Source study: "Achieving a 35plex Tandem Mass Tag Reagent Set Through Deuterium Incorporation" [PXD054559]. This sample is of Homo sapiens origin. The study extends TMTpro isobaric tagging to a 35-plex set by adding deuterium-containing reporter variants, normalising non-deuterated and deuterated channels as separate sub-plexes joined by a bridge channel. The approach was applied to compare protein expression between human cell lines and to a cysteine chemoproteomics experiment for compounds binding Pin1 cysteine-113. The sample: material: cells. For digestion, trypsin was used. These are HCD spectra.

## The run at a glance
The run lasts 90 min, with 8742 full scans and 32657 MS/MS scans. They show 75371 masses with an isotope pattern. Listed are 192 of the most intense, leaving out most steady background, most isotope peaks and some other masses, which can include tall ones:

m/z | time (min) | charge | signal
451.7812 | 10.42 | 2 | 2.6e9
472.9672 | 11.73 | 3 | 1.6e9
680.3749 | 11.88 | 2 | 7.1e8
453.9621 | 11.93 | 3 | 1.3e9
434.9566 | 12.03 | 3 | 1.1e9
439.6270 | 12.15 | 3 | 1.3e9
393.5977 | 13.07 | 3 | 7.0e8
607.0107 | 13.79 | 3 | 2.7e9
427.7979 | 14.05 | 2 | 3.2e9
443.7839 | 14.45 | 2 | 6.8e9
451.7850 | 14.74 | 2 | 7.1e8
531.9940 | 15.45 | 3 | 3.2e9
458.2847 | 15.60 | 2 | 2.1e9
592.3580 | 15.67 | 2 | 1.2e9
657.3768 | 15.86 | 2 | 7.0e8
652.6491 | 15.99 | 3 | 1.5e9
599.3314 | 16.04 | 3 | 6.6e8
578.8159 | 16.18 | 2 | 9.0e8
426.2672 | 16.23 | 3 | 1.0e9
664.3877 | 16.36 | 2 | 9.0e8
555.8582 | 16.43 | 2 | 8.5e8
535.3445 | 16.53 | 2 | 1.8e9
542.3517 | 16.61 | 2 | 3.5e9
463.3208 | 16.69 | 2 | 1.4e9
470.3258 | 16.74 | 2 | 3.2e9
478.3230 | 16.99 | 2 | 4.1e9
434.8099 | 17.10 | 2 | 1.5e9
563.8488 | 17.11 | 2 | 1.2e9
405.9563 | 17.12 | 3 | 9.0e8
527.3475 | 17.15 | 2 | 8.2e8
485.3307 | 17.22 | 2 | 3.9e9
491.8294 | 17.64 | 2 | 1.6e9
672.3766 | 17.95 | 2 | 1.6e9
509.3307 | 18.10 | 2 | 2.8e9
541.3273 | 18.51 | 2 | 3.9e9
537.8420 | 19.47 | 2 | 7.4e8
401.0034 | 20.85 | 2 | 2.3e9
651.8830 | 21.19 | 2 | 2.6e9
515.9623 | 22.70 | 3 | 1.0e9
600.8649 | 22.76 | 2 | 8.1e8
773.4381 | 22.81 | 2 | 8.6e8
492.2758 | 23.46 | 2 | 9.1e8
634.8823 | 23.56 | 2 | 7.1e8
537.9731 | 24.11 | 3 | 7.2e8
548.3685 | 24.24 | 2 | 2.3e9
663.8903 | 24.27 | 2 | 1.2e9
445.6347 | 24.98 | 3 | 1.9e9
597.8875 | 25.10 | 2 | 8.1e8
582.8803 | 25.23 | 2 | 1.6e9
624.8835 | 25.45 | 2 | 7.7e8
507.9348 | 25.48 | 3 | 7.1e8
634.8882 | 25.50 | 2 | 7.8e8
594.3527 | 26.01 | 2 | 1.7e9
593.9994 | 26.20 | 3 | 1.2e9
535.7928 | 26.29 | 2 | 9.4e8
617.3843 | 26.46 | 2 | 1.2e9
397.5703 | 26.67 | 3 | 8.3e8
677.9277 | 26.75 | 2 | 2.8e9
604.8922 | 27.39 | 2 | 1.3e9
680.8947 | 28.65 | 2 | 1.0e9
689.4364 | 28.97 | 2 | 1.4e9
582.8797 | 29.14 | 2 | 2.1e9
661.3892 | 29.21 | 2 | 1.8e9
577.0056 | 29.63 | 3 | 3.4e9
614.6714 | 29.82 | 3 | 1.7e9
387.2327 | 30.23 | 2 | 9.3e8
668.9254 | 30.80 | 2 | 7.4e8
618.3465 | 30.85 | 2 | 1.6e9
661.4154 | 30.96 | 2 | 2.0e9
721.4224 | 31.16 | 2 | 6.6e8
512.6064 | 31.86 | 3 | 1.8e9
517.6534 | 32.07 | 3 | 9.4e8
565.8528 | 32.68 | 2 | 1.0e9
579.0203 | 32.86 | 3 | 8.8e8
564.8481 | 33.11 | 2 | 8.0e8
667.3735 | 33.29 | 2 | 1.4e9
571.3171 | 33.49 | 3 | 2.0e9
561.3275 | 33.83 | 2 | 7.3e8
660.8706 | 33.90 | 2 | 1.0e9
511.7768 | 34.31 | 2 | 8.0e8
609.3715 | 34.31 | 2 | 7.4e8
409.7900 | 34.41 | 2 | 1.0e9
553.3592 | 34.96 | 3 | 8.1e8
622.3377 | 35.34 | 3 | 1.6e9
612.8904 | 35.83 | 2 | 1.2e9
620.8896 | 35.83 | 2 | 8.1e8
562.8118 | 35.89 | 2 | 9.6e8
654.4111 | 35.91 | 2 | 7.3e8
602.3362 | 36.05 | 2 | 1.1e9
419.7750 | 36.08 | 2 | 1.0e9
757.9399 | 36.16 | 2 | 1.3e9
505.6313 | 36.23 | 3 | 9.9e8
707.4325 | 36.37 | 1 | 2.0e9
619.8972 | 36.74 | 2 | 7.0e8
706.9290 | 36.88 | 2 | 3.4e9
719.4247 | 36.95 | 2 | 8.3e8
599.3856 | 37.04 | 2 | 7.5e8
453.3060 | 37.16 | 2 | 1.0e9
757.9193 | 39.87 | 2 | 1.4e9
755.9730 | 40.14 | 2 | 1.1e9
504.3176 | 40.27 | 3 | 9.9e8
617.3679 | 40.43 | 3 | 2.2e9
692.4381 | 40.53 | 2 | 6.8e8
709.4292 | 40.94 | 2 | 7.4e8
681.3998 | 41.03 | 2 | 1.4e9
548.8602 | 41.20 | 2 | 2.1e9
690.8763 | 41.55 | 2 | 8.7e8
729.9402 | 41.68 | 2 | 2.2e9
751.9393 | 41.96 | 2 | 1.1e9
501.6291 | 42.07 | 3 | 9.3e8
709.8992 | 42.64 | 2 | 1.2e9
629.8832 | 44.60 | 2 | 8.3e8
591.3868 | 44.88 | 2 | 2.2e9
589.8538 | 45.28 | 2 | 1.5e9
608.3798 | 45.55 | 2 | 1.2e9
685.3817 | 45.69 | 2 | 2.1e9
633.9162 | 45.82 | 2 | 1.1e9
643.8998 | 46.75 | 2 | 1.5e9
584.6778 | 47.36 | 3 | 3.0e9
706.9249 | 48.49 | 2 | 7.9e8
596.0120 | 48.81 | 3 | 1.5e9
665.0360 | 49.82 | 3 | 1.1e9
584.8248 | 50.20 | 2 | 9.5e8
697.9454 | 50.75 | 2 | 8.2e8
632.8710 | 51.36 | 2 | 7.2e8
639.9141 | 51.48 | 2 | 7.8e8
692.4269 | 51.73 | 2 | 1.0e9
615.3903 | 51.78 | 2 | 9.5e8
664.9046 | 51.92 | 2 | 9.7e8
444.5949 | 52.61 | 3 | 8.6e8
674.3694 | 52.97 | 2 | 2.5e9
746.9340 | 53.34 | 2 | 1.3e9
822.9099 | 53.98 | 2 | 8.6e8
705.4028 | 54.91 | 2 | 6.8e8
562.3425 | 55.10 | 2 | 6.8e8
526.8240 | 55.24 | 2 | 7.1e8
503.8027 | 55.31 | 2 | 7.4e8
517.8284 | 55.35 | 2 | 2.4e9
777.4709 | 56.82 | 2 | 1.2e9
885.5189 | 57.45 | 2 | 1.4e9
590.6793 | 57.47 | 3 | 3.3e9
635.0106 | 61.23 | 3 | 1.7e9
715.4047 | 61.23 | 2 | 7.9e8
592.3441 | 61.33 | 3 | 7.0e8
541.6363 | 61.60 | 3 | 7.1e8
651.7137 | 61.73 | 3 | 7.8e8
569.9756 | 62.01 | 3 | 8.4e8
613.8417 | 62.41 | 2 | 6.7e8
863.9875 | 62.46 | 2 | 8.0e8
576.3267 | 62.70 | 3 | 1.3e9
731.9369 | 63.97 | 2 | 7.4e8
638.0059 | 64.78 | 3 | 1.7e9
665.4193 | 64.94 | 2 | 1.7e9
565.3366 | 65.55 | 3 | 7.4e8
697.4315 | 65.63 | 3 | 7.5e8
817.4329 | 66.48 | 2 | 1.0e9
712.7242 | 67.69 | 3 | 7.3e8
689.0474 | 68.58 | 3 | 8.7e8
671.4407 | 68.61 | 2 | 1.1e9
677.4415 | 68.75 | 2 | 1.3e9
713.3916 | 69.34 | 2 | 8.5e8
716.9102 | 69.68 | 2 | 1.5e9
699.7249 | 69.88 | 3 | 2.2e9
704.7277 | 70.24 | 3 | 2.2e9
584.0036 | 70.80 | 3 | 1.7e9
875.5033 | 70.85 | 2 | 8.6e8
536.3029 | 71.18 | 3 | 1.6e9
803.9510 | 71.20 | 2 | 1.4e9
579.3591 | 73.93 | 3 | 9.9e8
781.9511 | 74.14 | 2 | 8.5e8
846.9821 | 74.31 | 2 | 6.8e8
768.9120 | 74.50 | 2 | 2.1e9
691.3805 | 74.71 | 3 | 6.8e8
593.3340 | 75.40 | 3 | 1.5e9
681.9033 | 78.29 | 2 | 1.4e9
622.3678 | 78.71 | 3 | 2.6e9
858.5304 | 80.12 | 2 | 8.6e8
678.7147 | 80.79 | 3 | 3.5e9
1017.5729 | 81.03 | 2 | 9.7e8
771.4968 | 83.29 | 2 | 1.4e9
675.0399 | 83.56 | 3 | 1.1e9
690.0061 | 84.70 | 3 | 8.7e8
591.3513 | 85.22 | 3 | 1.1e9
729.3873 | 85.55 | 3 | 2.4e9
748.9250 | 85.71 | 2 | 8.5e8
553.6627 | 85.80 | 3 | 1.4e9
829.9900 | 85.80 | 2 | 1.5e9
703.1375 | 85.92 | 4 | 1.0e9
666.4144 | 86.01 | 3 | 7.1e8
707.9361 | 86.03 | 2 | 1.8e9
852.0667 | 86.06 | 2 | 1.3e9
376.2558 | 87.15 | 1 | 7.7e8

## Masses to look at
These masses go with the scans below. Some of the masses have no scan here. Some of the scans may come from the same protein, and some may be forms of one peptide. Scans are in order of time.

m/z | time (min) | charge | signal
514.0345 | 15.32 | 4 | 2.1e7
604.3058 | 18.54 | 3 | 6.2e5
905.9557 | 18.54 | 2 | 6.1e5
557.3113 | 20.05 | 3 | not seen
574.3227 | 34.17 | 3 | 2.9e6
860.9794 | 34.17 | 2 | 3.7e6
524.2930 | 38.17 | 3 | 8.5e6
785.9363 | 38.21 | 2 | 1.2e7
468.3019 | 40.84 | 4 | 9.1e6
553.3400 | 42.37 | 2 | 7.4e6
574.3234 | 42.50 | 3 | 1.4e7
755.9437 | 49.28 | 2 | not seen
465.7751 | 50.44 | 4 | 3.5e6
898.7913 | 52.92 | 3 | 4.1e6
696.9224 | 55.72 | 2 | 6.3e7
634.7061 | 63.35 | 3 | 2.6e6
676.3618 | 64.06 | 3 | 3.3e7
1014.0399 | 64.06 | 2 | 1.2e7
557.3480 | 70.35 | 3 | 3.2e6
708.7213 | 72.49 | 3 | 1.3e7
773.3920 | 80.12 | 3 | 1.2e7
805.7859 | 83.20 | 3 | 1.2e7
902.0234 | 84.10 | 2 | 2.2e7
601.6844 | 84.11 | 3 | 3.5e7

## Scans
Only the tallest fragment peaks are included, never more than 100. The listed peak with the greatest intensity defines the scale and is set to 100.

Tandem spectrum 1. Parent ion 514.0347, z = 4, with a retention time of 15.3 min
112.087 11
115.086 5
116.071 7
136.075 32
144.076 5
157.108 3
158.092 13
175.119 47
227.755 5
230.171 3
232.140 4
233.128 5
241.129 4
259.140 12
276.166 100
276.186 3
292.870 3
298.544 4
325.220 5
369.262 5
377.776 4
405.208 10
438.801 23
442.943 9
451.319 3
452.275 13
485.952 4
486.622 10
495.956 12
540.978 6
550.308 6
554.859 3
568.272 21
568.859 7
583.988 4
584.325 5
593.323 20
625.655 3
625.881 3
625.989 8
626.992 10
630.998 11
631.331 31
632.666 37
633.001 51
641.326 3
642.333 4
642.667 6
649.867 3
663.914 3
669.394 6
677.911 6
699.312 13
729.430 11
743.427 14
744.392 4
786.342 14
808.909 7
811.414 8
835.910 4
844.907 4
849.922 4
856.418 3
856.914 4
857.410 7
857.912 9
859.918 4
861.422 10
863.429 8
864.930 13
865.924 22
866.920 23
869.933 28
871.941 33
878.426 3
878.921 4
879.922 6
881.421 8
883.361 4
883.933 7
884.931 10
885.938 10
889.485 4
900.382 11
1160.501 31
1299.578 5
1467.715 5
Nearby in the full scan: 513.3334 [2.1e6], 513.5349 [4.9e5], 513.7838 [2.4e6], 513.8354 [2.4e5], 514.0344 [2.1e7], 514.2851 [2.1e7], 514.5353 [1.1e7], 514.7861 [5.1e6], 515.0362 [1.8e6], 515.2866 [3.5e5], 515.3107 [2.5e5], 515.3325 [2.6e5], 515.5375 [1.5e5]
Sequences that fit: {"(+304.21)-K(+304.21)RPYNSMYETR": "high"}
From: Pre-mRNA-splicing factor SLU7 (SLU7, O95391)
What each peak is: 112.087 (R-17 immonium); 136.075 (Y immonium); 157.108 (y1-18); 158.092 (y1-17); 175.119 (y1); 259.140 (y2-17); 276.166 (y2); 298.544 (b2^3); 369.262 (b1^2); 405.208 (y3); 438.801 (b2-17^2); 452.275 (b6^3); 495.956 (b7^3); 550.308 (b8^3); 568.272 (y4); 568.859 (b4-17^2); 593.323 (b9^3); 625.881 (b5-17^2); 669.394 (b6-17^2); 677.911 (b6^2); 699.312 (y5); 743.427 (b7^2); 786.342 (y6); 883.361 (y7-17); 889.485 (b9^2); 900.382 (y7); 1160.501 (y9); 1299.578 (y10-17)

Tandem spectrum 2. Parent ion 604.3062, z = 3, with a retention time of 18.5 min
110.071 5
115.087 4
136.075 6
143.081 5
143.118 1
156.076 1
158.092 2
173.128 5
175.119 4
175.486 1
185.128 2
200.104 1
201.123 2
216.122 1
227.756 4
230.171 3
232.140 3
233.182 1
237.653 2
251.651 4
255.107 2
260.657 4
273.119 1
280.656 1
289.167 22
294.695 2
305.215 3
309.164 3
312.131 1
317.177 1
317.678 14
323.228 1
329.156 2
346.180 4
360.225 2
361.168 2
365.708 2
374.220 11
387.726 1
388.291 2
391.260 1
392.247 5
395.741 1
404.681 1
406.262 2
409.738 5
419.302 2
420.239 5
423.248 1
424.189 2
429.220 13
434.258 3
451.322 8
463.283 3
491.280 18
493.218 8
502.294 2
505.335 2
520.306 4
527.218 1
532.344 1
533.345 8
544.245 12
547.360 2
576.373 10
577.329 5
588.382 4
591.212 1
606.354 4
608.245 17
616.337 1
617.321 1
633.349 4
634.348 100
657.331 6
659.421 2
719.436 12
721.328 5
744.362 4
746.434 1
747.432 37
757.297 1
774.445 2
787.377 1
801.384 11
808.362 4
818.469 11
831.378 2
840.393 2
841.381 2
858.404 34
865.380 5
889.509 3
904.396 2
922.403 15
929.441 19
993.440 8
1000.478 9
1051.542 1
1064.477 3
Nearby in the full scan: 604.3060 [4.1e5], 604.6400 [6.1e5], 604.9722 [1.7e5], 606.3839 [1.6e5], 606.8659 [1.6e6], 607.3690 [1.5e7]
Sequences that fit: {"(+304.21)-SQGGLAAGGSLDM(+15.99)NGR": "high"}
From: Calcium/calmodulin-dependent protein kinase kinase 2 (CAMKK2, Q96RR4)
What each peak is: 115.087 (AA-28 internal); 143.081 (AA internal); 158.092 (y1-17); 173.128 (SL-28 internal); 175.119 (y1); 185.128 (LA internal); 200.104 (AAG internal); 201.123 (SL internal); 232.140 (y2); 273.119 (AGGS internal); 305.215 (whole tag); 329.156 (y3-17); 346.180 (y3); 361.168 (y6^2); 392.247 (b1); 404.681 (y7^2); 424.189 (y8-18^2); 429.220 (y4-64); 493.218 (y4); 502.294 (b2-18); 520.306 (b2); 544.245 (y5-64); 577.329 (b3); 591.212 (y5-17); 606.354 (a4); 608.245 (y5); 616.337 (b4-18); 617.321 (b4-17); 634.348 (b4); 657.331 (y6-64); 719.436 (a5); 721.328 (y6); 744.362 (y7-64); 747.432 (b5); 801.384 (y8-64); 808.362 (y7); 818.469 (b6); 858.404 (y9-64); 865.380 (y8); 889.509 (b7); 904.396 (y9-18); 922.403 (y9); 929.441 (y10-64); 993.440 (y10); 1000.478 (y11-64); 1064.477 (y11)

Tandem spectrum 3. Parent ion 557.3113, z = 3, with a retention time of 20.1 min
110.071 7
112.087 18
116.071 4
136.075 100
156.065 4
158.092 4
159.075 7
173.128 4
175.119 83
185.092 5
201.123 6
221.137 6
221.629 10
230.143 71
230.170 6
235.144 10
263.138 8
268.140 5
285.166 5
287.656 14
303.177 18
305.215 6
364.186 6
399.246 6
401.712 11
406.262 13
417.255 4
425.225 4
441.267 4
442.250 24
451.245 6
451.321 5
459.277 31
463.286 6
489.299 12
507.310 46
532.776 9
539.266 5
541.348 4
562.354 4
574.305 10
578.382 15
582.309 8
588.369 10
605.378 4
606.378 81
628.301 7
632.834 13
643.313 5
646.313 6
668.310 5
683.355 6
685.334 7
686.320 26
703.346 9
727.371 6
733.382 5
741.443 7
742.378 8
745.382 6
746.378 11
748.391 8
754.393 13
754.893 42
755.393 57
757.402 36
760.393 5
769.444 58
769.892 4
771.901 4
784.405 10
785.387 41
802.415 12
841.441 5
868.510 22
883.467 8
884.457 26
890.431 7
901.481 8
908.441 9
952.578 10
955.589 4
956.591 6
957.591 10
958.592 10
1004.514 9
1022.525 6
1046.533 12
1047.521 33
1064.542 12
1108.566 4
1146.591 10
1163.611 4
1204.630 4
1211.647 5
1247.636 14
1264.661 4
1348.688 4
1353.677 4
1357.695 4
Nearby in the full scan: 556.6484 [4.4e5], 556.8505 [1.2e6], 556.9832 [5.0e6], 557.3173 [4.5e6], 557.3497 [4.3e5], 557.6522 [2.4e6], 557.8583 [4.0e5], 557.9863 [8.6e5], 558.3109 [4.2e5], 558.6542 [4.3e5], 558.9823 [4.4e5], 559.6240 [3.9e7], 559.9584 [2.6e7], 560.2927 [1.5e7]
Sequences that fit: {"(+304.21)-TTVYVVEDQRR": "high"}
From: Cysteine-rich and transmembrane domain-containing protein 1 (CYSTM1, Q9H1C7)
What each peak is: 112.087 (R-17 immonium); 136.075 (Y immonium); 158.092 (y1-17); 173.128 (TV-28 internal); 175.119 (y1); 201.123 (TV internal); 221.629 (y3-17^2); 230.143 (y3^2); 235.144 (VY-28 internal); 263.138 (VY internal); 285.166 (QR internal); 287.656 (y4^2); 305.215 (whole tag); 364.186 (TVY internal); 401.712 (y6^2); 406.262 (b1); 441.267 (y3-18); 442.250 (y3-17); 451.245 (y7^2); 459.277 (y3); 489.299 (b2-18); 507.310 (b2); 532.776 (y8^2); 574.305 (y4); 578.382 (a3); 582.309 (y9^2); 588.369 (b3-18); 606.378 (b3); 632.834 (y10^2); 685.334 (y5-18); 686.320 (y5-17); 703.346 (y5); 741.443 (a4); 769.444 (b4); 784.405 (y6-18); 785.387 (y6-17); 802.415 (y6); 868.510 (b5); 883.467 (y7-18); 884.457 (y7-17); 901.481 (y7); 1046.533 (y8-18); 1047.521 (y8-17); 1064.542 (y8); 1146.591 (y9-17); 1163.611 (y9); 1211.647 (b8); 1247.636 (y10-17); 1264.661 (y10)

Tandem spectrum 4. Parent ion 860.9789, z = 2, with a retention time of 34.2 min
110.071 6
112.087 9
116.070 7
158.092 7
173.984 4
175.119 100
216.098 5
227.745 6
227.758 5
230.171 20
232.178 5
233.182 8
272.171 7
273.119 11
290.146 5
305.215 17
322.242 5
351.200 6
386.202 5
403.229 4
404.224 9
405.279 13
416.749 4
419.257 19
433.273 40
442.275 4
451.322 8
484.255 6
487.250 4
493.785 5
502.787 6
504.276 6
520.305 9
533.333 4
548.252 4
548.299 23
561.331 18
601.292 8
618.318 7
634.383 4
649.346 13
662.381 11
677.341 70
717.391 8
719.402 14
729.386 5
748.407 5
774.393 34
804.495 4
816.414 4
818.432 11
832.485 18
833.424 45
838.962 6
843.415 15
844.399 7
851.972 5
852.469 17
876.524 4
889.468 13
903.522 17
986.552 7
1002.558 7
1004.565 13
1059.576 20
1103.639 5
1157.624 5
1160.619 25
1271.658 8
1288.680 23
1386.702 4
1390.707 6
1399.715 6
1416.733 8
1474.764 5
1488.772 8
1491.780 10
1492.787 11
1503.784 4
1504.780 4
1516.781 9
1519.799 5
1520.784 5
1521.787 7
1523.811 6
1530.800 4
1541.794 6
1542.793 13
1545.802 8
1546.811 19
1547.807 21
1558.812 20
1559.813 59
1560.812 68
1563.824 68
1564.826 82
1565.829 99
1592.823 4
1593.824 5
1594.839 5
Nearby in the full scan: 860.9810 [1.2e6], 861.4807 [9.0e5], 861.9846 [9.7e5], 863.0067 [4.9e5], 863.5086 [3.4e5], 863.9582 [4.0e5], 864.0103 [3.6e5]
Sequences that fit: {"(+304.21)-QQTGLATVNTLDR": "high"}
From: Very large A-kinase anchor protein (CRYBG3, Q68DQ2)
What each peak is: 112.087 (R-17 immonium); 158.092 (y1-17); 175.119 (y1); 273.119 (y2-17); 290.146 (y2); 305.215 (whole tag); 386.202 (y3-17); 403.229 (y3); 405.279 (a1); 433.273 (b1); 487.250 (y4-17); 504.276 (y4); 533.333 (a2); 561.331 (b2); 601.292 (y5-17); 618.318 (y5); 634.383 (a3); 662.381 (b3); 717.391 (y6); 719.402 (b4); 818.432 (y7); 832.485 (b5); 851.972 (precursor-18^2); 852.469 (precursor-17^2); 889.468 (y8); 903.522 (b6); 986.552 (b7-18); 1002.558 (y9); 1004.565 (b7); 1059.576 (y10); 1103.639 (b8); 1160.619 (y11); 1271.658 (y12-17); 1288.680 (y12)

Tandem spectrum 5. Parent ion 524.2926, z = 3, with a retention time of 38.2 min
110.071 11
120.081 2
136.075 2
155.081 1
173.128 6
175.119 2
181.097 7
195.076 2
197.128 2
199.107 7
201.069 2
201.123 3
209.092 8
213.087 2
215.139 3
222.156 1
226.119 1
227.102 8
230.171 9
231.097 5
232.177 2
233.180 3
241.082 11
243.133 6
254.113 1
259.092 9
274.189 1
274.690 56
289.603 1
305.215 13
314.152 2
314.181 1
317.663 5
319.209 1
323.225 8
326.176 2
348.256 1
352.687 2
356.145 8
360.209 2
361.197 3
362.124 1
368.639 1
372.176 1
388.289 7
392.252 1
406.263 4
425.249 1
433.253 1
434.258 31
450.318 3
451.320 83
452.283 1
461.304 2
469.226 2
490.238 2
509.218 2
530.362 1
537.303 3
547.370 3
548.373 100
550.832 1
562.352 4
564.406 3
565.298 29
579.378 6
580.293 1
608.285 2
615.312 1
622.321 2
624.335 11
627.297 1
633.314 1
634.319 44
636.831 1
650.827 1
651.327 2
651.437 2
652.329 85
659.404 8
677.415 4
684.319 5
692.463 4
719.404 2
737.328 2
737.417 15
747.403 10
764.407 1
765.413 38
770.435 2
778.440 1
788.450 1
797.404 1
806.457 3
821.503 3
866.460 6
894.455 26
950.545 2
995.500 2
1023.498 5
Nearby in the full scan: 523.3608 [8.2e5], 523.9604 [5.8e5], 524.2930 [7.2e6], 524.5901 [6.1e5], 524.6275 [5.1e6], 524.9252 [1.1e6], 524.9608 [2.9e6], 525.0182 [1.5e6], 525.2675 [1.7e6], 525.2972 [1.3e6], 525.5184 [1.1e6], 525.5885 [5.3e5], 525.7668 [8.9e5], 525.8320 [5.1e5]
Sequences that fit: {"(+304.21)-EMSLEEPK(+304.21)": "high"}
From: Pre-mRNA-splicing factor SLU7 (SLU7, O95391)
What each peak is: 173.128 (SL-28 internal); 199.107 (EP-28 internal); 201.123 (SL internal); 209.092 (EP-18 internal); 215.139 (LE-28 internal); 227.102 (EP internal); 231.097 (EE-28 internal); 241.082 (EE-18 internal); 243.133 (LE internal); 259.092 (EE internal); 274.690 (y2^2); 305.215 (whole tag); 356.145 (EEP internal); 372.176 (LEE internal); 406.263 (a1); 434.258 (b1); 451.320 (y1); 469.226 (LEEP internal); 530.362 (y2-18); 537.303 (a2); 548.373 (y2); 565.298 (b2); 624.335 (a3); 634.319 (b3-18); 652.329 (b3); 659.404 (y3-18); 677.415 (y3); 737.417 (a4); 747.403 (b4-18); 765.413 (b4); 788.450 (y4-18); 806.457 (y4); 866.460 (a5); 894.455 (b5); 995.500 (a6); 1023.498 (b6)

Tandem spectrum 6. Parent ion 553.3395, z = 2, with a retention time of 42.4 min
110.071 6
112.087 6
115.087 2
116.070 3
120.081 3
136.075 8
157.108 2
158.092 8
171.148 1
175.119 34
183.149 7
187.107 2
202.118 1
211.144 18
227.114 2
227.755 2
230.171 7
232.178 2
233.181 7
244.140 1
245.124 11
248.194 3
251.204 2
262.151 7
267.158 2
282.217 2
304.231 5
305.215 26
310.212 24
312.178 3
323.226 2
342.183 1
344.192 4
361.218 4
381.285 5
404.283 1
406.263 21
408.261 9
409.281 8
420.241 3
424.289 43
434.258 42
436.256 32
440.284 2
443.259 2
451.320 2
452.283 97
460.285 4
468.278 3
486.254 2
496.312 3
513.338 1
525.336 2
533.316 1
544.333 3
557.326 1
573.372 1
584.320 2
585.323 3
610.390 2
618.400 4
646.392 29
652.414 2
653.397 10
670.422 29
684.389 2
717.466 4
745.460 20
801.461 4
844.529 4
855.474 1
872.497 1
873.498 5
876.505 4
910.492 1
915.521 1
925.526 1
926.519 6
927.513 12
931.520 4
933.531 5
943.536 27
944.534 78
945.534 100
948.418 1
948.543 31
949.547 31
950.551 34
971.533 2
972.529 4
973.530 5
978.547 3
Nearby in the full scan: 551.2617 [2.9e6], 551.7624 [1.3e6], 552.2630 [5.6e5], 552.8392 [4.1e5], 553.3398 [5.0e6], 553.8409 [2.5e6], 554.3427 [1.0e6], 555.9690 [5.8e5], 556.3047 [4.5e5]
Sequences that fit: {"(+304.21)-MPLVVSR": "high"}
From: Tyrosine-protein phosphatase non-receptor type 3 (PTPN3, P26045)
What each peak is: 112.087 (R-17 immonium); 157.108 (y1-18); 158.092 (y1-17); 175.119 (y1); 244.140 (y2-18); 245.124 (y2-17); 262.151 (y2); 305.215 (whole tag); 310.212 (PLV internal); 344.192 (y3-17); 361.218 (y3); 408.261 (a1); 409.281 (PLVV internal); 436.256 (b1); 443.259 (y4-17); 460.285 (y4); 496.312 (PLVVS internal); 544.333 (precursor-18^2); 573.372 (y5); 618.400 (a3); 646.392 (b3); 652.414 (y6-18); 653.397 (y6-17); 670.422 (y6); 717.466 (a4); 745.460 (b4); 844.529 (b5)

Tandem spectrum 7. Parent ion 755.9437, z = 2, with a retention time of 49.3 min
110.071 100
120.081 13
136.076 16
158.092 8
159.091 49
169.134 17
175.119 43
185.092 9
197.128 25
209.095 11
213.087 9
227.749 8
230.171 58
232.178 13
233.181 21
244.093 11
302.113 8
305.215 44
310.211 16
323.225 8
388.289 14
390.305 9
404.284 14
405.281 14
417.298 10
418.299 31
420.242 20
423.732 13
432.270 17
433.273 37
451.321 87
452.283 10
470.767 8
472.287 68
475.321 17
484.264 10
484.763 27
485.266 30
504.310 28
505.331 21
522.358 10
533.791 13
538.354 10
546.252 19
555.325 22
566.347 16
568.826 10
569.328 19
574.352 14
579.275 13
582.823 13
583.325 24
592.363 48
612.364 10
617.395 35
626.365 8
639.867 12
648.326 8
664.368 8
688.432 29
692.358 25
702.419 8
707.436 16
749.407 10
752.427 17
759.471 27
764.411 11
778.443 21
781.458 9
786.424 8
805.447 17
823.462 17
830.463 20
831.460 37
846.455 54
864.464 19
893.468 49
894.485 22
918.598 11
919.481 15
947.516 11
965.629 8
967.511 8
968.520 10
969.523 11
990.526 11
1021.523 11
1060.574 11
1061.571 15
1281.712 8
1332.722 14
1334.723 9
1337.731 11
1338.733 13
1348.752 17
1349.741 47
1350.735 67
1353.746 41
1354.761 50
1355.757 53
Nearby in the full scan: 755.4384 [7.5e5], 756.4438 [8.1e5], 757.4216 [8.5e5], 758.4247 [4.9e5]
Sequences that fit: {"(+304.21)-QALAAWDK(+304.21)": "fairly high"}
From: Centrosome-associated protein 350 (CEP350, Q5VT06)
What each peak is: 159.091 (W immonium); 305.215 (whole tag); 405.281 (a1); 433.273 (b1); 451.321 (y1); 504.310 (b2); 566.347 (y2); 617.395 (b3); 688.432 (b4); 752.427 (y3); 759.471 (b5); 805.447 (y4-18); 823.462 (y4); 1060.574 (b7)

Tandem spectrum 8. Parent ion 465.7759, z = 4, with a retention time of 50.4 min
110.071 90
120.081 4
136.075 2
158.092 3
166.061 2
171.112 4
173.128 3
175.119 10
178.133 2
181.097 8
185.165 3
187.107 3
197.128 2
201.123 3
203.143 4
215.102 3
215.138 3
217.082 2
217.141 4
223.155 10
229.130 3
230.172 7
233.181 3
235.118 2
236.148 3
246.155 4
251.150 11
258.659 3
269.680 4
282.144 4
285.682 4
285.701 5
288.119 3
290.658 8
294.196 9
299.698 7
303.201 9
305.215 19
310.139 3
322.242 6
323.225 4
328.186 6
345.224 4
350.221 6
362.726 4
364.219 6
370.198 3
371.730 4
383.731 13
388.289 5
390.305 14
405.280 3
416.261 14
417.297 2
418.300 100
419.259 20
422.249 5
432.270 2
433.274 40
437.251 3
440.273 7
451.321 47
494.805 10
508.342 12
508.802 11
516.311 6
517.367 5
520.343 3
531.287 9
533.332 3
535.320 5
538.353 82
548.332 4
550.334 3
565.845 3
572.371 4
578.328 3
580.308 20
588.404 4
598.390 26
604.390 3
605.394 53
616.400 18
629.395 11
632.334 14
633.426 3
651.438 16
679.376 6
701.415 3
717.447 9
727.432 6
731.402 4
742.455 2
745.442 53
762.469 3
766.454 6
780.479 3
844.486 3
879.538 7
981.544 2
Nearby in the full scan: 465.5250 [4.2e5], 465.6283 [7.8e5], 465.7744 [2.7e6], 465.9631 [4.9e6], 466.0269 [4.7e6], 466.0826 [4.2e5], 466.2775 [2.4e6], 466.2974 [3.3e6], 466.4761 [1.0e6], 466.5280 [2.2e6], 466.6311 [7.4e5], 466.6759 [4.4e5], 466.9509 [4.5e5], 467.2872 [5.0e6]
Sequences that fit: {"(+304.21)-NPLHLHLVTDAVAR": "high"}
From: Xylosyl- and glucuronyltransferase LARGE2 (LARGE2, Q8N3Y3)
What each peak is: 110.071 (H immonium); 158.092 (y1-17); 175.119 (y1); 229.130 (y2-17); 246.155 (y2); 288.119 (TDA internal); 305.215 (whole tag); 345.224 (y3); 350.221 (HLV internal); 383.731 (b4^2); 416.261 (y4); 419.259 (b1); 440.273 (b5^2); 508.802 (b6^2); 516.311 (b2); 531.287 (y5); 629.395 (b3); 632.334 (y6); 731.402 (y7); 766.454 (b4); 844.486 (y8); 879.538 (b5); 981.544 (y9)

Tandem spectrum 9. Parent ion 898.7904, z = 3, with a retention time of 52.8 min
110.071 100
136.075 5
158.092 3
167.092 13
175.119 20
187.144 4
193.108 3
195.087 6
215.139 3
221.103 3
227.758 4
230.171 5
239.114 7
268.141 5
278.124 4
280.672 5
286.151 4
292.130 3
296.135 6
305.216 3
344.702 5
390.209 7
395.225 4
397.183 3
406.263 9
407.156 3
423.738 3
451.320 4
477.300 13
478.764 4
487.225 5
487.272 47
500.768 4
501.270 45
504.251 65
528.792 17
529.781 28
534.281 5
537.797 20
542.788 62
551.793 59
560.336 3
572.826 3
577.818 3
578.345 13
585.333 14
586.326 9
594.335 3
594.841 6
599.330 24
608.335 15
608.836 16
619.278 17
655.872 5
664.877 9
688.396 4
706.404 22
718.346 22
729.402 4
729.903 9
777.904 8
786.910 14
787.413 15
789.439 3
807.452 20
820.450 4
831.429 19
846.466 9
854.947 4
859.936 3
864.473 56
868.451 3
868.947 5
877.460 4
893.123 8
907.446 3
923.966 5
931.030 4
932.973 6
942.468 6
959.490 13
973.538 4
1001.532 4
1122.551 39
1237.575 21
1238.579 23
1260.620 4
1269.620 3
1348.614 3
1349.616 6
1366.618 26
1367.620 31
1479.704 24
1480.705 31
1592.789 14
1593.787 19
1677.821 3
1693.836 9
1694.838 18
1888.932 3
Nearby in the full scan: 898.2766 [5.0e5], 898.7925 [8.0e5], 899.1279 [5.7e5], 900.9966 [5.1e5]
Sequences that fit: {"(+304.21)-TATQTGHTLLEDYQIVDNSQR": "high"}
From: Spartin (SPART, Q8N0X7)
What each peak is: 110.071 (H immonium); 136.075 (Y immonium); 158.092 (y1-17); 167.092 (GH-28 internal); 175.119 (y1); 187.144 (TL-28 internal); 195.087 (GH internal); 215.139 (TL internal); 221.103 (HT-18 internal); 239.114 (HT internal); 278.124 (TGH-18 internal); 286.151 (y2-17); 292.130 (YQ internal); 296.135 (TGH internal); 305.216 (whole tag); 390.209 (y3); 397.183 (TGHT internal); 406.263 (b1); 407.156 (DYQ internal); 477.300 (b2); 487.225 (y4-17); 501.270 (b7^2); 504.251 (y4); 542.788 (b8-18^2); 551.793 (b8^2); 560.336 (b3-18); 578.345 (b3); 599.330 (b9-18^2); 608.335 (b9^2); 608.836 (b9^2 M+1); 619.278 (y5); 655.872 (b10-18^2); 664.877 (b10^2); 688.396 (b4-18); 706.404 (b4); 718.346 (y6); 729.402 (b11^2); 777.904 (b12-18^2); 786.910 (b12^2); 787.413 (b12^2 M+1); 789.439 (b5-18); 807.452 (b5); 831.429 (y7); 846.466 (b6-18); 859.936 (b13-17^2); 864.473 (b6); 868.451 (b13^2); 868.947 (b13^2 M+1); 893.123 (precursor-17^3); 907.446 (y15-17^2); 923.966 (b14-17^2); 942.468 (y8-17); 959.490 (y8); 973.538 (a7); 1001.532 (b7); 1122.551 (y9); 1237.575 (y10); 1238.579 (y10 M+1); 1260.620 (b20^2); 1348.614 (y11-18); 1366.618 (y11); 1367.620 (y11 M+1); 1479.704 (y12); 1480.705 (y12 M+1); 1592.789 (y13); 1593.787 (y13 M+1); 1693.836 (y14); 1694.838 (y14 M+1)

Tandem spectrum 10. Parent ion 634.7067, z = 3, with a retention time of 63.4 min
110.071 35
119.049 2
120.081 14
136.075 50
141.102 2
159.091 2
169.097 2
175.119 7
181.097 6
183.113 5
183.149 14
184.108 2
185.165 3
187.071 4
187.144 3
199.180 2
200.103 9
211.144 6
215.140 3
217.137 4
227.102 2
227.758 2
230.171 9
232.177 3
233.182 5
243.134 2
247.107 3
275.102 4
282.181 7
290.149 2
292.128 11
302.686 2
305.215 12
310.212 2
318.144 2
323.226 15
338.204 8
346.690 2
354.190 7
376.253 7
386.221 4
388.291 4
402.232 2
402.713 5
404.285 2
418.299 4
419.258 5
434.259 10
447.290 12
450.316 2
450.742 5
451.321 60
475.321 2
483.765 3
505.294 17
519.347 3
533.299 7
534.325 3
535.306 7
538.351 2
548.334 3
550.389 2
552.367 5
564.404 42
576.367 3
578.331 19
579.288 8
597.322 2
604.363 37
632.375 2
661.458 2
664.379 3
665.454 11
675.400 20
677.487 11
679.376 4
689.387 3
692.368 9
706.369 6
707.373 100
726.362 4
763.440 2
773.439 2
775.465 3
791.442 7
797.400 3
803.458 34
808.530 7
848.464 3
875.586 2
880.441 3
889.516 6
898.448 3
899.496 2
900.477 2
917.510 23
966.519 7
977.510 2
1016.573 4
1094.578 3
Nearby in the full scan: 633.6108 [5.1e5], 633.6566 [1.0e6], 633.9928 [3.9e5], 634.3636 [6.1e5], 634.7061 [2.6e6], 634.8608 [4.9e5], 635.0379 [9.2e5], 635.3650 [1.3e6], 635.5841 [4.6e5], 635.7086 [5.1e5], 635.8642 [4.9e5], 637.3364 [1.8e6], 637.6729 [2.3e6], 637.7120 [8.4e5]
Sequences that fit: {"(+304.21)-EAVAQYQMIIK(+304.21)": "high"}
From: Superkiller complex protein 3 (SKIC3, Q6PGP7)
What each peak is: 136.075 (Y immonium); 305.215 (whole tag); 434.259 (b1); 451.321 (y1); 505.294 (b2); 564.404 (y2); 576.367 (a3); 604.363 (b3); 675.400 (b4); 677.487 (y3); 775.465 (a5); 803.458 (b5); 808.530 (y4); 966.519 (b6); 1094.578 (b7)

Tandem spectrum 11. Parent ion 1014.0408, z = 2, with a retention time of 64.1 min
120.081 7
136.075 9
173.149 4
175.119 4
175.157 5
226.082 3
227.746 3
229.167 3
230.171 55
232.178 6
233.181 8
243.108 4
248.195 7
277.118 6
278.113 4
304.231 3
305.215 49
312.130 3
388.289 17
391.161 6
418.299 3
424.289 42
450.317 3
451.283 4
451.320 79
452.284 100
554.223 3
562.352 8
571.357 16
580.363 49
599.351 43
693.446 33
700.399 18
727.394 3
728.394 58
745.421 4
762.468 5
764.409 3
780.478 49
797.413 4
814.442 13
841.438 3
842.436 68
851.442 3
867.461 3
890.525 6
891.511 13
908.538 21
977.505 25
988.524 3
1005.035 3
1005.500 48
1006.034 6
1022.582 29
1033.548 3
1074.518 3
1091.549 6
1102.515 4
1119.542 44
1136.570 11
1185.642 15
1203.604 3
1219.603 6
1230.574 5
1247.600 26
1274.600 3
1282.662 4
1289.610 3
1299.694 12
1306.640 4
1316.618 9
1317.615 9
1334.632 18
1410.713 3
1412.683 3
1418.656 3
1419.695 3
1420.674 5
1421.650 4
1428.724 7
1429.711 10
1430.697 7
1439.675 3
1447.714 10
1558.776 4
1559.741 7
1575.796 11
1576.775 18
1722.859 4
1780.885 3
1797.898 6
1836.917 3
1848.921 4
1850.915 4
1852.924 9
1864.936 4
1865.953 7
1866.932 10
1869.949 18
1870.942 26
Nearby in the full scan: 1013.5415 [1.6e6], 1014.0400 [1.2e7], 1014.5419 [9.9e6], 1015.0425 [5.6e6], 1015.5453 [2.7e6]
Sequences that fit: {"(+304.21)-FFENYNQSLEK(+304.21)": "high"}
From: Superkiller complex protein 3 (SKIC3, Q6PGP7)
What each peak is: 120.081 (F immonium); 136.075 (Y immonium); 243.108 (NQ internal); 277.118 (FE internal); 278.113 (NY internal); 305.215 (whole tag); 391.161 (FEN internal); 424.289 (a1); 451.320 (y1); 452.284 (b1); 554.223 (FENY internal); 562.352 (y2-18); 571.357 (a2); 580.363 (y2); 599.351 (b2); 693.446 (y3); 700.399 (a3); 728.394 (b3); 762.468 (y4-18); 780.478 (y4); 814.442 (a4); 842.436 (b4); 890.525 (y5-18); 891.511 (y5-17); 908.538 (y5); 977.505 (a5); 1005.035 (precursor-18^2); 1005.500 (b5); 1022.582 (y6); 1091.549 (a6); 1102.515 (b6-17); 1119.542 (b6); 1185.642 (y7); 1219.603 (a7); 1230.574 (b7-17); 1247.600 (b7); 1282.662 (y8-17); 1299.694 (y8); 1306.640 (a8); 1316.618 (b8-18); 1317.615 (b8-17); 1334.632 (b8); 1410.713 (y9-18); 1428.724 (y9); 1429.711 (b9-18); 1430.697 (b9-17); 1447.714 (b9); 1559.741 (b10-17); 1575.796 (y10)

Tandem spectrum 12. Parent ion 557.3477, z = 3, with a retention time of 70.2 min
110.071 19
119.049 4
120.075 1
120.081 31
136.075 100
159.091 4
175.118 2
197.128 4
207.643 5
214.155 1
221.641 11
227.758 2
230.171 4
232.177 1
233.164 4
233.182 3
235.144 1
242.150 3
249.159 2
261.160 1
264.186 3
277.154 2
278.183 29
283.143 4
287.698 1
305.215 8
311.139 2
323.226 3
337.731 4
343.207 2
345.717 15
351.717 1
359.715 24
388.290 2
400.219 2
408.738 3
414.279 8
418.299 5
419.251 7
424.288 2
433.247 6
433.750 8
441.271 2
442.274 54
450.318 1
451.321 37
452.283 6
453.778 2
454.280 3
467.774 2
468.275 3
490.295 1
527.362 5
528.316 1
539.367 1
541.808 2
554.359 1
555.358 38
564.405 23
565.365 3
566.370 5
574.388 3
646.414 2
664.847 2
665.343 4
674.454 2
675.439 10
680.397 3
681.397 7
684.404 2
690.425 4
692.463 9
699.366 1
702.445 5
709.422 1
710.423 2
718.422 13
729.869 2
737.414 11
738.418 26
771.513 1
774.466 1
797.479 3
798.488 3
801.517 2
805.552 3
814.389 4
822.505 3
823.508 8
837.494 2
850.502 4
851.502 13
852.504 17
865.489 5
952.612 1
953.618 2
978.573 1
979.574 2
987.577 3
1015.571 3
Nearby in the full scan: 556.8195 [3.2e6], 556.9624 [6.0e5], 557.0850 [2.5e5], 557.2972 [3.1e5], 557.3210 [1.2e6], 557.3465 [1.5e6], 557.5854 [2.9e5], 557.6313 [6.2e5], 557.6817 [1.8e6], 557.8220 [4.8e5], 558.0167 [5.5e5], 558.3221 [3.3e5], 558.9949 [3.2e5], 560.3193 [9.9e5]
Sequences that fit: {"(+304.21)-HLYFLQLK(+304.21)": "high"}
From: Tyrosine-protein phosphatase non-receptor type 3 (PTPN3, P26045)
What each peak is: 110.071 (H immonium); 120.081 (F immonium); 136.075 (Y immonium); 214.155 (LQ-28 internal); 221.641 (b1^2); 233.164 (FL-28 internal); 242.150 (LQ internal); 249.159 (LY-28 internal); 261.160 (FL internal); 277.154 (LY internal); 278.183 (b2^2); 283.143 (YF-28 internal); 305.215 (whole tag); 311.139 (YF internal); 359.715 (b3^2); 414.279 (a1); 433.247 (b4^2); 442.274 (b1); 451.321 (y1); 527.362 (a2); 555.358 (b2); 564.405 (y2); 674.454 (y3-18); 675.439 (y3-17); 690.425 (a3); 692.463 (y3); 718.422 (b3); 805.552 (y4); 837.494 (a4); 865.489 (b4); 952.612 (y5); 978.573 (b5); 979.574 (b5 M+1)

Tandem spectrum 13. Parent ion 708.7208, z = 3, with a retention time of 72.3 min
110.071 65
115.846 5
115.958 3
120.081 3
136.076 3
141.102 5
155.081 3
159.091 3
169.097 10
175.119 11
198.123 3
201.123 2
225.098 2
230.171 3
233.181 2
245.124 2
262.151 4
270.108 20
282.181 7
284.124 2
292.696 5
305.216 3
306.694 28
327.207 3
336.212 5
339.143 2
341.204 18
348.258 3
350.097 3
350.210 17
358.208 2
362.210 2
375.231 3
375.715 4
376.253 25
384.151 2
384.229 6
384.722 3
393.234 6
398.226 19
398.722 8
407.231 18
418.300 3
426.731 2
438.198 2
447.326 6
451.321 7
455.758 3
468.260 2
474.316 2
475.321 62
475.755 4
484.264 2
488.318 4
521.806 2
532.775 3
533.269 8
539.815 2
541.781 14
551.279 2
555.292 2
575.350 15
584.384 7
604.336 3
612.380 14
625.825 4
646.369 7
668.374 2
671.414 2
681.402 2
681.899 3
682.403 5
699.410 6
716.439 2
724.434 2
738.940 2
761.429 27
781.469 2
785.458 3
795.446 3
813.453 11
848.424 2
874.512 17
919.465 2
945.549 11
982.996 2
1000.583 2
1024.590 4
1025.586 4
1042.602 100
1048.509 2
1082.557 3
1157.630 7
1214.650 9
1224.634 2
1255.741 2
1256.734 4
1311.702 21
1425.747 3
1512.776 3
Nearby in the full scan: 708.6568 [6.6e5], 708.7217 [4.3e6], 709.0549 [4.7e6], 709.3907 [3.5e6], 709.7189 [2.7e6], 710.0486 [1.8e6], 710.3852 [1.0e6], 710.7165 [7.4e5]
Sequences that fit: {"(+304.21)-AVHSNPGDPALWSLLSR": "high"}
From: Superkiller complex protein 3 (SKIC3, Q6PGP7)
What each peak is: 110.071 (H immonium); 141.102 (PA-28 internal); 155.081 (PG internal); 159.091 (W immonium); 169.097 (PA internal); 175.119 (y1); 201.123 (SL internal); 225.098 (HS internal); 245.124 (y2-17); 262.151 (y2); 270.108 (PGD internal); 282.181 (PAL internal); 284.124 (DPA internal); 305.216 (whole tag); 306.694 (b3^2); 339.143 (HSN internal); 341.204 (b4-18^2); 348.258 (a1); 350.210 (b4^2); 358.208 (y3-17); 375.231 (y3); 376.253 (b1); 384.151 (NPGD internal); 398.226 (b5-18^2); 407.231 (b5^2); 438.198 (PGDPA internal); 447.326 (a2); 455.758 (b6^2); 468.260 (PALW internal); 475.321 (b2); 475.755 (b7-17^2); 484.264 (b7^2); 488.318 (y4); 521.806 (y9^2); 532.775 (b8-18^2); 533.269 (b8-17^2); 541.781 (b8^2); 551.279 (PGDPAL internal); 555.292 (PALWS internal); 575.350 (y5); 584.384 (a3); 612.380 (b3); 625.825 (b10^2); 668.374 (PALWSL internal); 671.414 (a4); 681.402 (b4-18); 699.410 (b4); 761.429 (y6); 785.458 (a5); 795.446 (b5-18); 813.453 (b5); 874.512 (y7); 945.549 (y8); 1024.590 (y9-18); 1025.586 (y9-18 M+1); 1042.602 (y9); 1082.557 (b8); 1157.630 (y10); 1214.650 (y11); 1311.702 (y12); 1425.747 (y13); 1512.776 (y14)

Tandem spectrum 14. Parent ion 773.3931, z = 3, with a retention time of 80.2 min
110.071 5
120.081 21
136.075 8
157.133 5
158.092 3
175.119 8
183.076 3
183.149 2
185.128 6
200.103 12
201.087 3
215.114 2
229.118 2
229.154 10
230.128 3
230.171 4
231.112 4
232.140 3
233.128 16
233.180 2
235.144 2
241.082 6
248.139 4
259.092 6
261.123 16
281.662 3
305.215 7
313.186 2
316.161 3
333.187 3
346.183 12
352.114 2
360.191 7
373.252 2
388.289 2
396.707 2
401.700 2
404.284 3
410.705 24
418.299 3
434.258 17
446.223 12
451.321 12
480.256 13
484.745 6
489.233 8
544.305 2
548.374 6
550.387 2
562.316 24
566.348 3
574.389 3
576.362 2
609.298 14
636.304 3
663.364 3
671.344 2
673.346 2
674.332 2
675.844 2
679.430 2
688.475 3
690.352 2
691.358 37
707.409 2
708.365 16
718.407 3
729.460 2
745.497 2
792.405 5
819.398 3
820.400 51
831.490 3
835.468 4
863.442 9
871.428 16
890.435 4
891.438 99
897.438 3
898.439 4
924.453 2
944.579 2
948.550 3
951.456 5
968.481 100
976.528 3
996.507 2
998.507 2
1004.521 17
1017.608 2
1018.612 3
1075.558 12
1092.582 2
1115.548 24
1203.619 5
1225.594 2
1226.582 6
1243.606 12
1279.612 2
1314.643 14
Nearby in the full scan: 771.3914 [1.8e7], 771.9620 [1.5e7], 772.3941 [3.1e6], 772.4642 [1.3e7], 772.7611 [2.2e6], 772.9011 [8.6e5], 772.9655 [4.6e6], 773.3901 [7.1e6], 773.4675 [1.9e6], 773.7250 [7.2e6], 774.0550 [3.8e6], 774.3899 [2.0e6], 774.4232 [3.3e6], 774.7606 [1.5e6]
Sequences that fit: {"(+304.21)-EQEEAIAQFPYVEFTGR": "high"}
From: Transmembrane protein 106C (TMEM106C, Q9BVX2)
What each peak is: 120.081 (F immonium); 136.075 (Y immonium); 157.133 (AI-28 internal); 158.092 (y1-17); 175.119 (y1); 183.076 (EA-18 internal); 185.128 (AI internal); 200.103 (AQ internal); 201.087 (EA internal); 215.114 (y2-17); 229.118 (VE internal); 232.140 (y2); 233.128 (PY-28 internal); 241.082 (EE-18 internal); 259.092 (EE internal); 261.123 (PY internal); 305.215 (whole tag); 313.186 (IAQ internal); 316.161 (y3-17); 333.187 (y3); 360.191 (PYV internal); 434.258 (b1); 480.256 (y4); 484.745 (y8^2); 489.233 (PYVE internal); 544.305 (b2-18); 562.316 (b2); 609.298 (y5); 636.304 (PYVEF internal); 663.364 (a3); 673.346 (b3-18); 674.332 (b3-17); 690.352 (y6-18); 691.358 (b3); 708.365 (y6); 792.405 (a4); 820.400 (b4); 863.442 (a5); 871.428 (y7); 891.438 (b5); 951.456 (y8-17); 968.481 (y8); 976.528 (a6); 1004.521 (b6); 1075.558 (b7); 1115.548 (y9); 1203.619 (b8); 1225.594 (y10-18); 1226.582 (y10-17); 1243.606 (y10); 1314.643 (y11)

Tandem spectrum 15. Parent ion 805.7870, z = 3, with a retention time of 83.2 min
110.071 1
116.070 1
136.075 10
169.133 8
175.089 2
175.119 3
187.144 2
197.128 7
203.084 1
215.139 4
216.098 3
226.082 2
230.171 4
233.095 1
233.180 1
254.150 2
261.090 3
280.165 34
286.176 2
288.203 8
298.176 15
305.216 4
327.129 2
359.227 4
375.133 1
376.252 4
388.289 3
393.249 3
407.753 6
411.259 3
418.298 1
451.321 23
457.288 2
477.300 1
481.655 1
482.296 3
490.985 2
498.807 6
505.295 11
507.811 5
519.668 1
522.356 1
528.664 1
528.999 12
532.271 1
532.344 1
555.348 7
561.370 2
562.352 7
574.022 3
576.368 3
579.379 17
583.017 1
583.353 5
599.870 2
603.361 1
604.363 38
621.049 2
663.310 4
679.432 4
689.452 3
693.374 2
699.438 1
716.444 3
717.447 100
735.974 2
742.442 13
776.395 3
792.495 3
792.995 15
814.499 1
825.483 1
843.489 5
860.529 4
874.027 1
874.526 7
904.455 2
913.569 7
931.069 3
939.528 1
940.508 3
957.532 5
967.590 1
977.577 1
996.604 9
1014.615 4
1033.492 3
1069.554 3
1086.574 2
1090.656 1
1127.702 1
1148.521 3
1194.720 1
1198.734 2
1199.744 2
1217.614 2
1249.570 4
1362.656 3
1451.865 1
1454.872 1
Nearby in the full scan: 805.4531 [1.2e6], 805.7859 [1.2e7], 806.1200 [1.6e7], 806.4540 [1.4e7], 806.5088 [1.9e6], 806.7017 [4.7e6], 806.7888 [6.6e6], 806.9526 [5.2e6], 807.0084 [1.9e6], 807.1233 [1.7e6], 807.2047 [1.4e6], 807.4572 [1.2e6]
Sequences that fit: {"(+304.21)-AEVIPVTLAMENTYQK(+304.21)": "high"}
From: Very large A-kinase anchor protein (CRYBG3, Q68DQ2)
What each peak is: 136.075 (Y immonium); 169.133 (PV-28 internal); 175.089 (AM-28 internal); 187.144 (TL-28 internal); 197.128 (PV internal); 203.084 (AM internal); 215.139 (TL internal); 216.098 (NT internal); 233.095 (ME-28 internal); 261.090 (ME internal); 280.165 (PVT-18 internal); 286.176 (TLA internal); 298.176 (PVT internal); 305.216 (whole tag); 375.133 (MEN internal); 376.252 (b1); 411.259 (IPVT internal); 451.321 (y1); 477.300 (a2); 482.296 (PVTLA internal); 505.295 (b2); 561.370 (y2-18); 562.352 (y2-17); 576.368 (a3); 579.379 (y2); 604.363 (b3); 689.452 (a4); 699.438 (b4-18); 717.447 (b4); 742.442 (y3); 814.499 (b5); 825.483 (y4-18); 843.489 (y4); 913.569 (b6); 939.528 (y5-18); 940.508 (y5-17); 957.532 (y5); 996.604 (b7-18); 1014.615 (b7); 1069.554 (y6-17); 1086.574 (y6); 1127.702 (b8); 1198.734 (b9); 1199.744 (b9 M+1); 1217.614 (y7)

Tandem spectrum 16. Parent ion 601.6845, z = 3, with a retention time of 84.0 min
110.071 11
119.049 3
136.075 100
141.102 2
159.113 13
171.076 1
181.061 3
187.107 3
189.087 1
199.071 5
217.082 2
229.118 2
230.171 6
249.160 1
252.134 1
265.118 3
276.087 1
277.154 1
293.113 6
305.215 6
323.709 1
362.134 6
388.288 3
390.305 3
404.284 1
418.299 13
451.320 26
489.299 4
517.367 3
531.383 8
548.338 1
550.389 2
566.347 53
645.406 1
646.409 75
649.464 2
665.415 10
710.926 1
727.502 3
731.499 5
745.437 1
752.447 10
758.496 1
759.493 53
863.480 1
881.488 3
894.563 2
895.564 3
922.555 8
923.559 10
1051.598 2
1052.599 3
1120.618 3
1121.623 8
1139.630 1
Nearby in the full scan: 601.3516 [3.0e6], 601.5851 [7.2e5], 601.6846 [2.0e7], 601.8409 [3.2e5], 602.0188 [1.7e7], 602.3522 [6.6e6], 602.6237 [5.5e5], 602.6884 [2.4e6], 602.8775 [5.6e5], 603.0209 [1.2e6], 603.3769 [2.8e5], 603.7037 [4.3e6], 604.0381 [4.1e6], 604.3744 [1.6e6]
Sequences that fit: {"(+304.21)-LLDLYESVDK(+304.21)": "high"}
From: Superkiller complex protein 3 (SKIC3, Q6PGP7)
What each peak is: 136.075 (Y immonium); 159.113 (SV-28 internal); 187.107 (SV internal); 189.087 (ES-28 internal); 199.071 (ES-18 internal); 217.082 (ES internal); 229.118 (LD internal); 249.160 (LY-28 internal); 265.118 (YE-28 internal); 277.154 (LY internal); 293.113 (YE internal); 305.215 (whole tag); 390.305 (a1); 418.299 (b1); 451.320 (y1); 531.383 (b2); 548.338 (y2-18); 566.347 (y2); 646.409 (b3); 665.415 (y3); 731.499 (a4); 752.447 (y4); 759.493 (b4); 863.480 (y5-18); 881.488 (y5); 894.563 (a5); 922.555 (b5); 1051.598 (b6); 1120.618 (b7-18); 1139.630 (y7-18)

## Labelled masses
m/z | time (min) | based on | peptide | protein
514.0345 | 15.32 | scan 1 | (+304.21)-K(+304.21)RPYNSMYETR | SLU7
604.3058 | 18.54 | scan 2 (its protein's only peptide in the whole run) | (+304.21)-SQGGLAAGGSLDM(+15.99)NGR | CAMKK2 (rests on one peptide)
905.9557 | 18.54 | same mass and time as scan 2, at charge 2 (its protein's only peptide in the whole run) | (+304.21)-SQGGLAAGGSLDM(+15.99)NGR | CAMKK2 (rests on one peptide)
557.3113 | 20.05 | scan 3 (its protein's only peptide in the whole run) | (+304.21)-TTVYVVEDQRR | CYSTM1 (rests on one peptide)
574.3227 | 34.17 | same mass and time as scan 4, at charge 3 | (+304.21)-QQTGLATVNTLDR | CRYBG3
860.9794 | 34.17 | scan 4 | (+304.21)-QQTGLATVNTLDR | CRYBG3
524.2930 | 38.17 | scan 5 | (+304.21)-EMSLEEPK(+304.21) | SLU7
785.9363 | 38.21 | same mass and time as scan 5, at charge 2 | (+304.21)-EMSLEEPK(+304.21) | SLU7
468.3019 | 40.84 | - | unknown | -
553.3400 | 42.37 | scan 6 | (+304.21)-MPLVVSR | PTPN3
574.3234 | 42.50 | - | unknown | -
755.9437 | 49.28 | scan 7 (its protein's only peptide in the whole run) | (+304.21)-QALAAWDK(+304.21) | CEP350 (rests on one peptide)
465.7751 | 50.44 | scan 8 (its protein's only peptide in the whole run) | (+304.21)-NPLHLHLVTDAVAR | LARGE2 (rests on one peptide)
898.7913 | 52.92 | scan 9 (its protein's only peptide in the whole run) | (+304.21)-TATQTGHTLLEDYQIVDNSQR | SPART (rests on one peptide)
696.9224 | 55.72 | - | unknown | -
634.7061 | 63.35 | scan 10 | (+304.21)-EAVAQYQMIIK(+304.21) | SKIC3
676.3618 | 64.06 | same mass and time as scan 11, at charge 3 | (+304.21)-FFENYNQSLEK(+304.21) | SKIC3
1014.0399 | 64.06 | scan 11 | (+304.21)-FFENYNQSLEK(+304.21) | SKIC3
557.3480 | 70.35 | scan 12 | (+304.21)-HLYFLQLK(+304.21) | PTPN3
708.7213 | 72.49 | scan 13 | (+304.21)-AVHSNPGDPALWSLLSR | SKIC3
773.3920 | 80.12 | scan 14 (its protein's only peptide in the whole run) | (+304.21)-EQEEAIAQFPYVEFTGR | TMEM106C (rests on one peptide)
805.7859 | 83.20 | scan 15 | (+304.21)-AEVIPVTLAMENTYQK(+304.21) | CRYBG3
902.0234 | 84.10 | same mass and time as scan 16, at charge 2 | (+304.21)-LLDLYESVDK(+304.21) | SKIC3
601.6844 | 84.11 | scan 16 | (+304.21)-LLDLYESVDK(+304.21) | SKIC3

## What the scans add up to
- Scans 1 and 5: 2 peptides of Pre-mRNA-splicing factor SLU7 (SLU7, O95391). These scans cover residues 19-26 and 549-559 of its 586 residues.
- Scans 4 and 15: 2 peptides of Very large A-kinase anchor protein (CRYBG3, Q68DQ2). These scans cover residues 244-256 and 1705-1720 of its 2970 residues.
- Scans 6 and 12: 2 peptides of Tyrosine-protein phosphatase non-receptor type 3 (PTPN3, P26045). These scans cover residues 124-131 and 533-539 of its 913 residues.
- Scans 10, 11, 13 and 16: 4 peptides of Superkiller complex protein 3 (SKIC3, Q6PGP7). These scans cover residues 103-112, 650-660, 1185-1201 and 1316-1326 of its 1564 residues.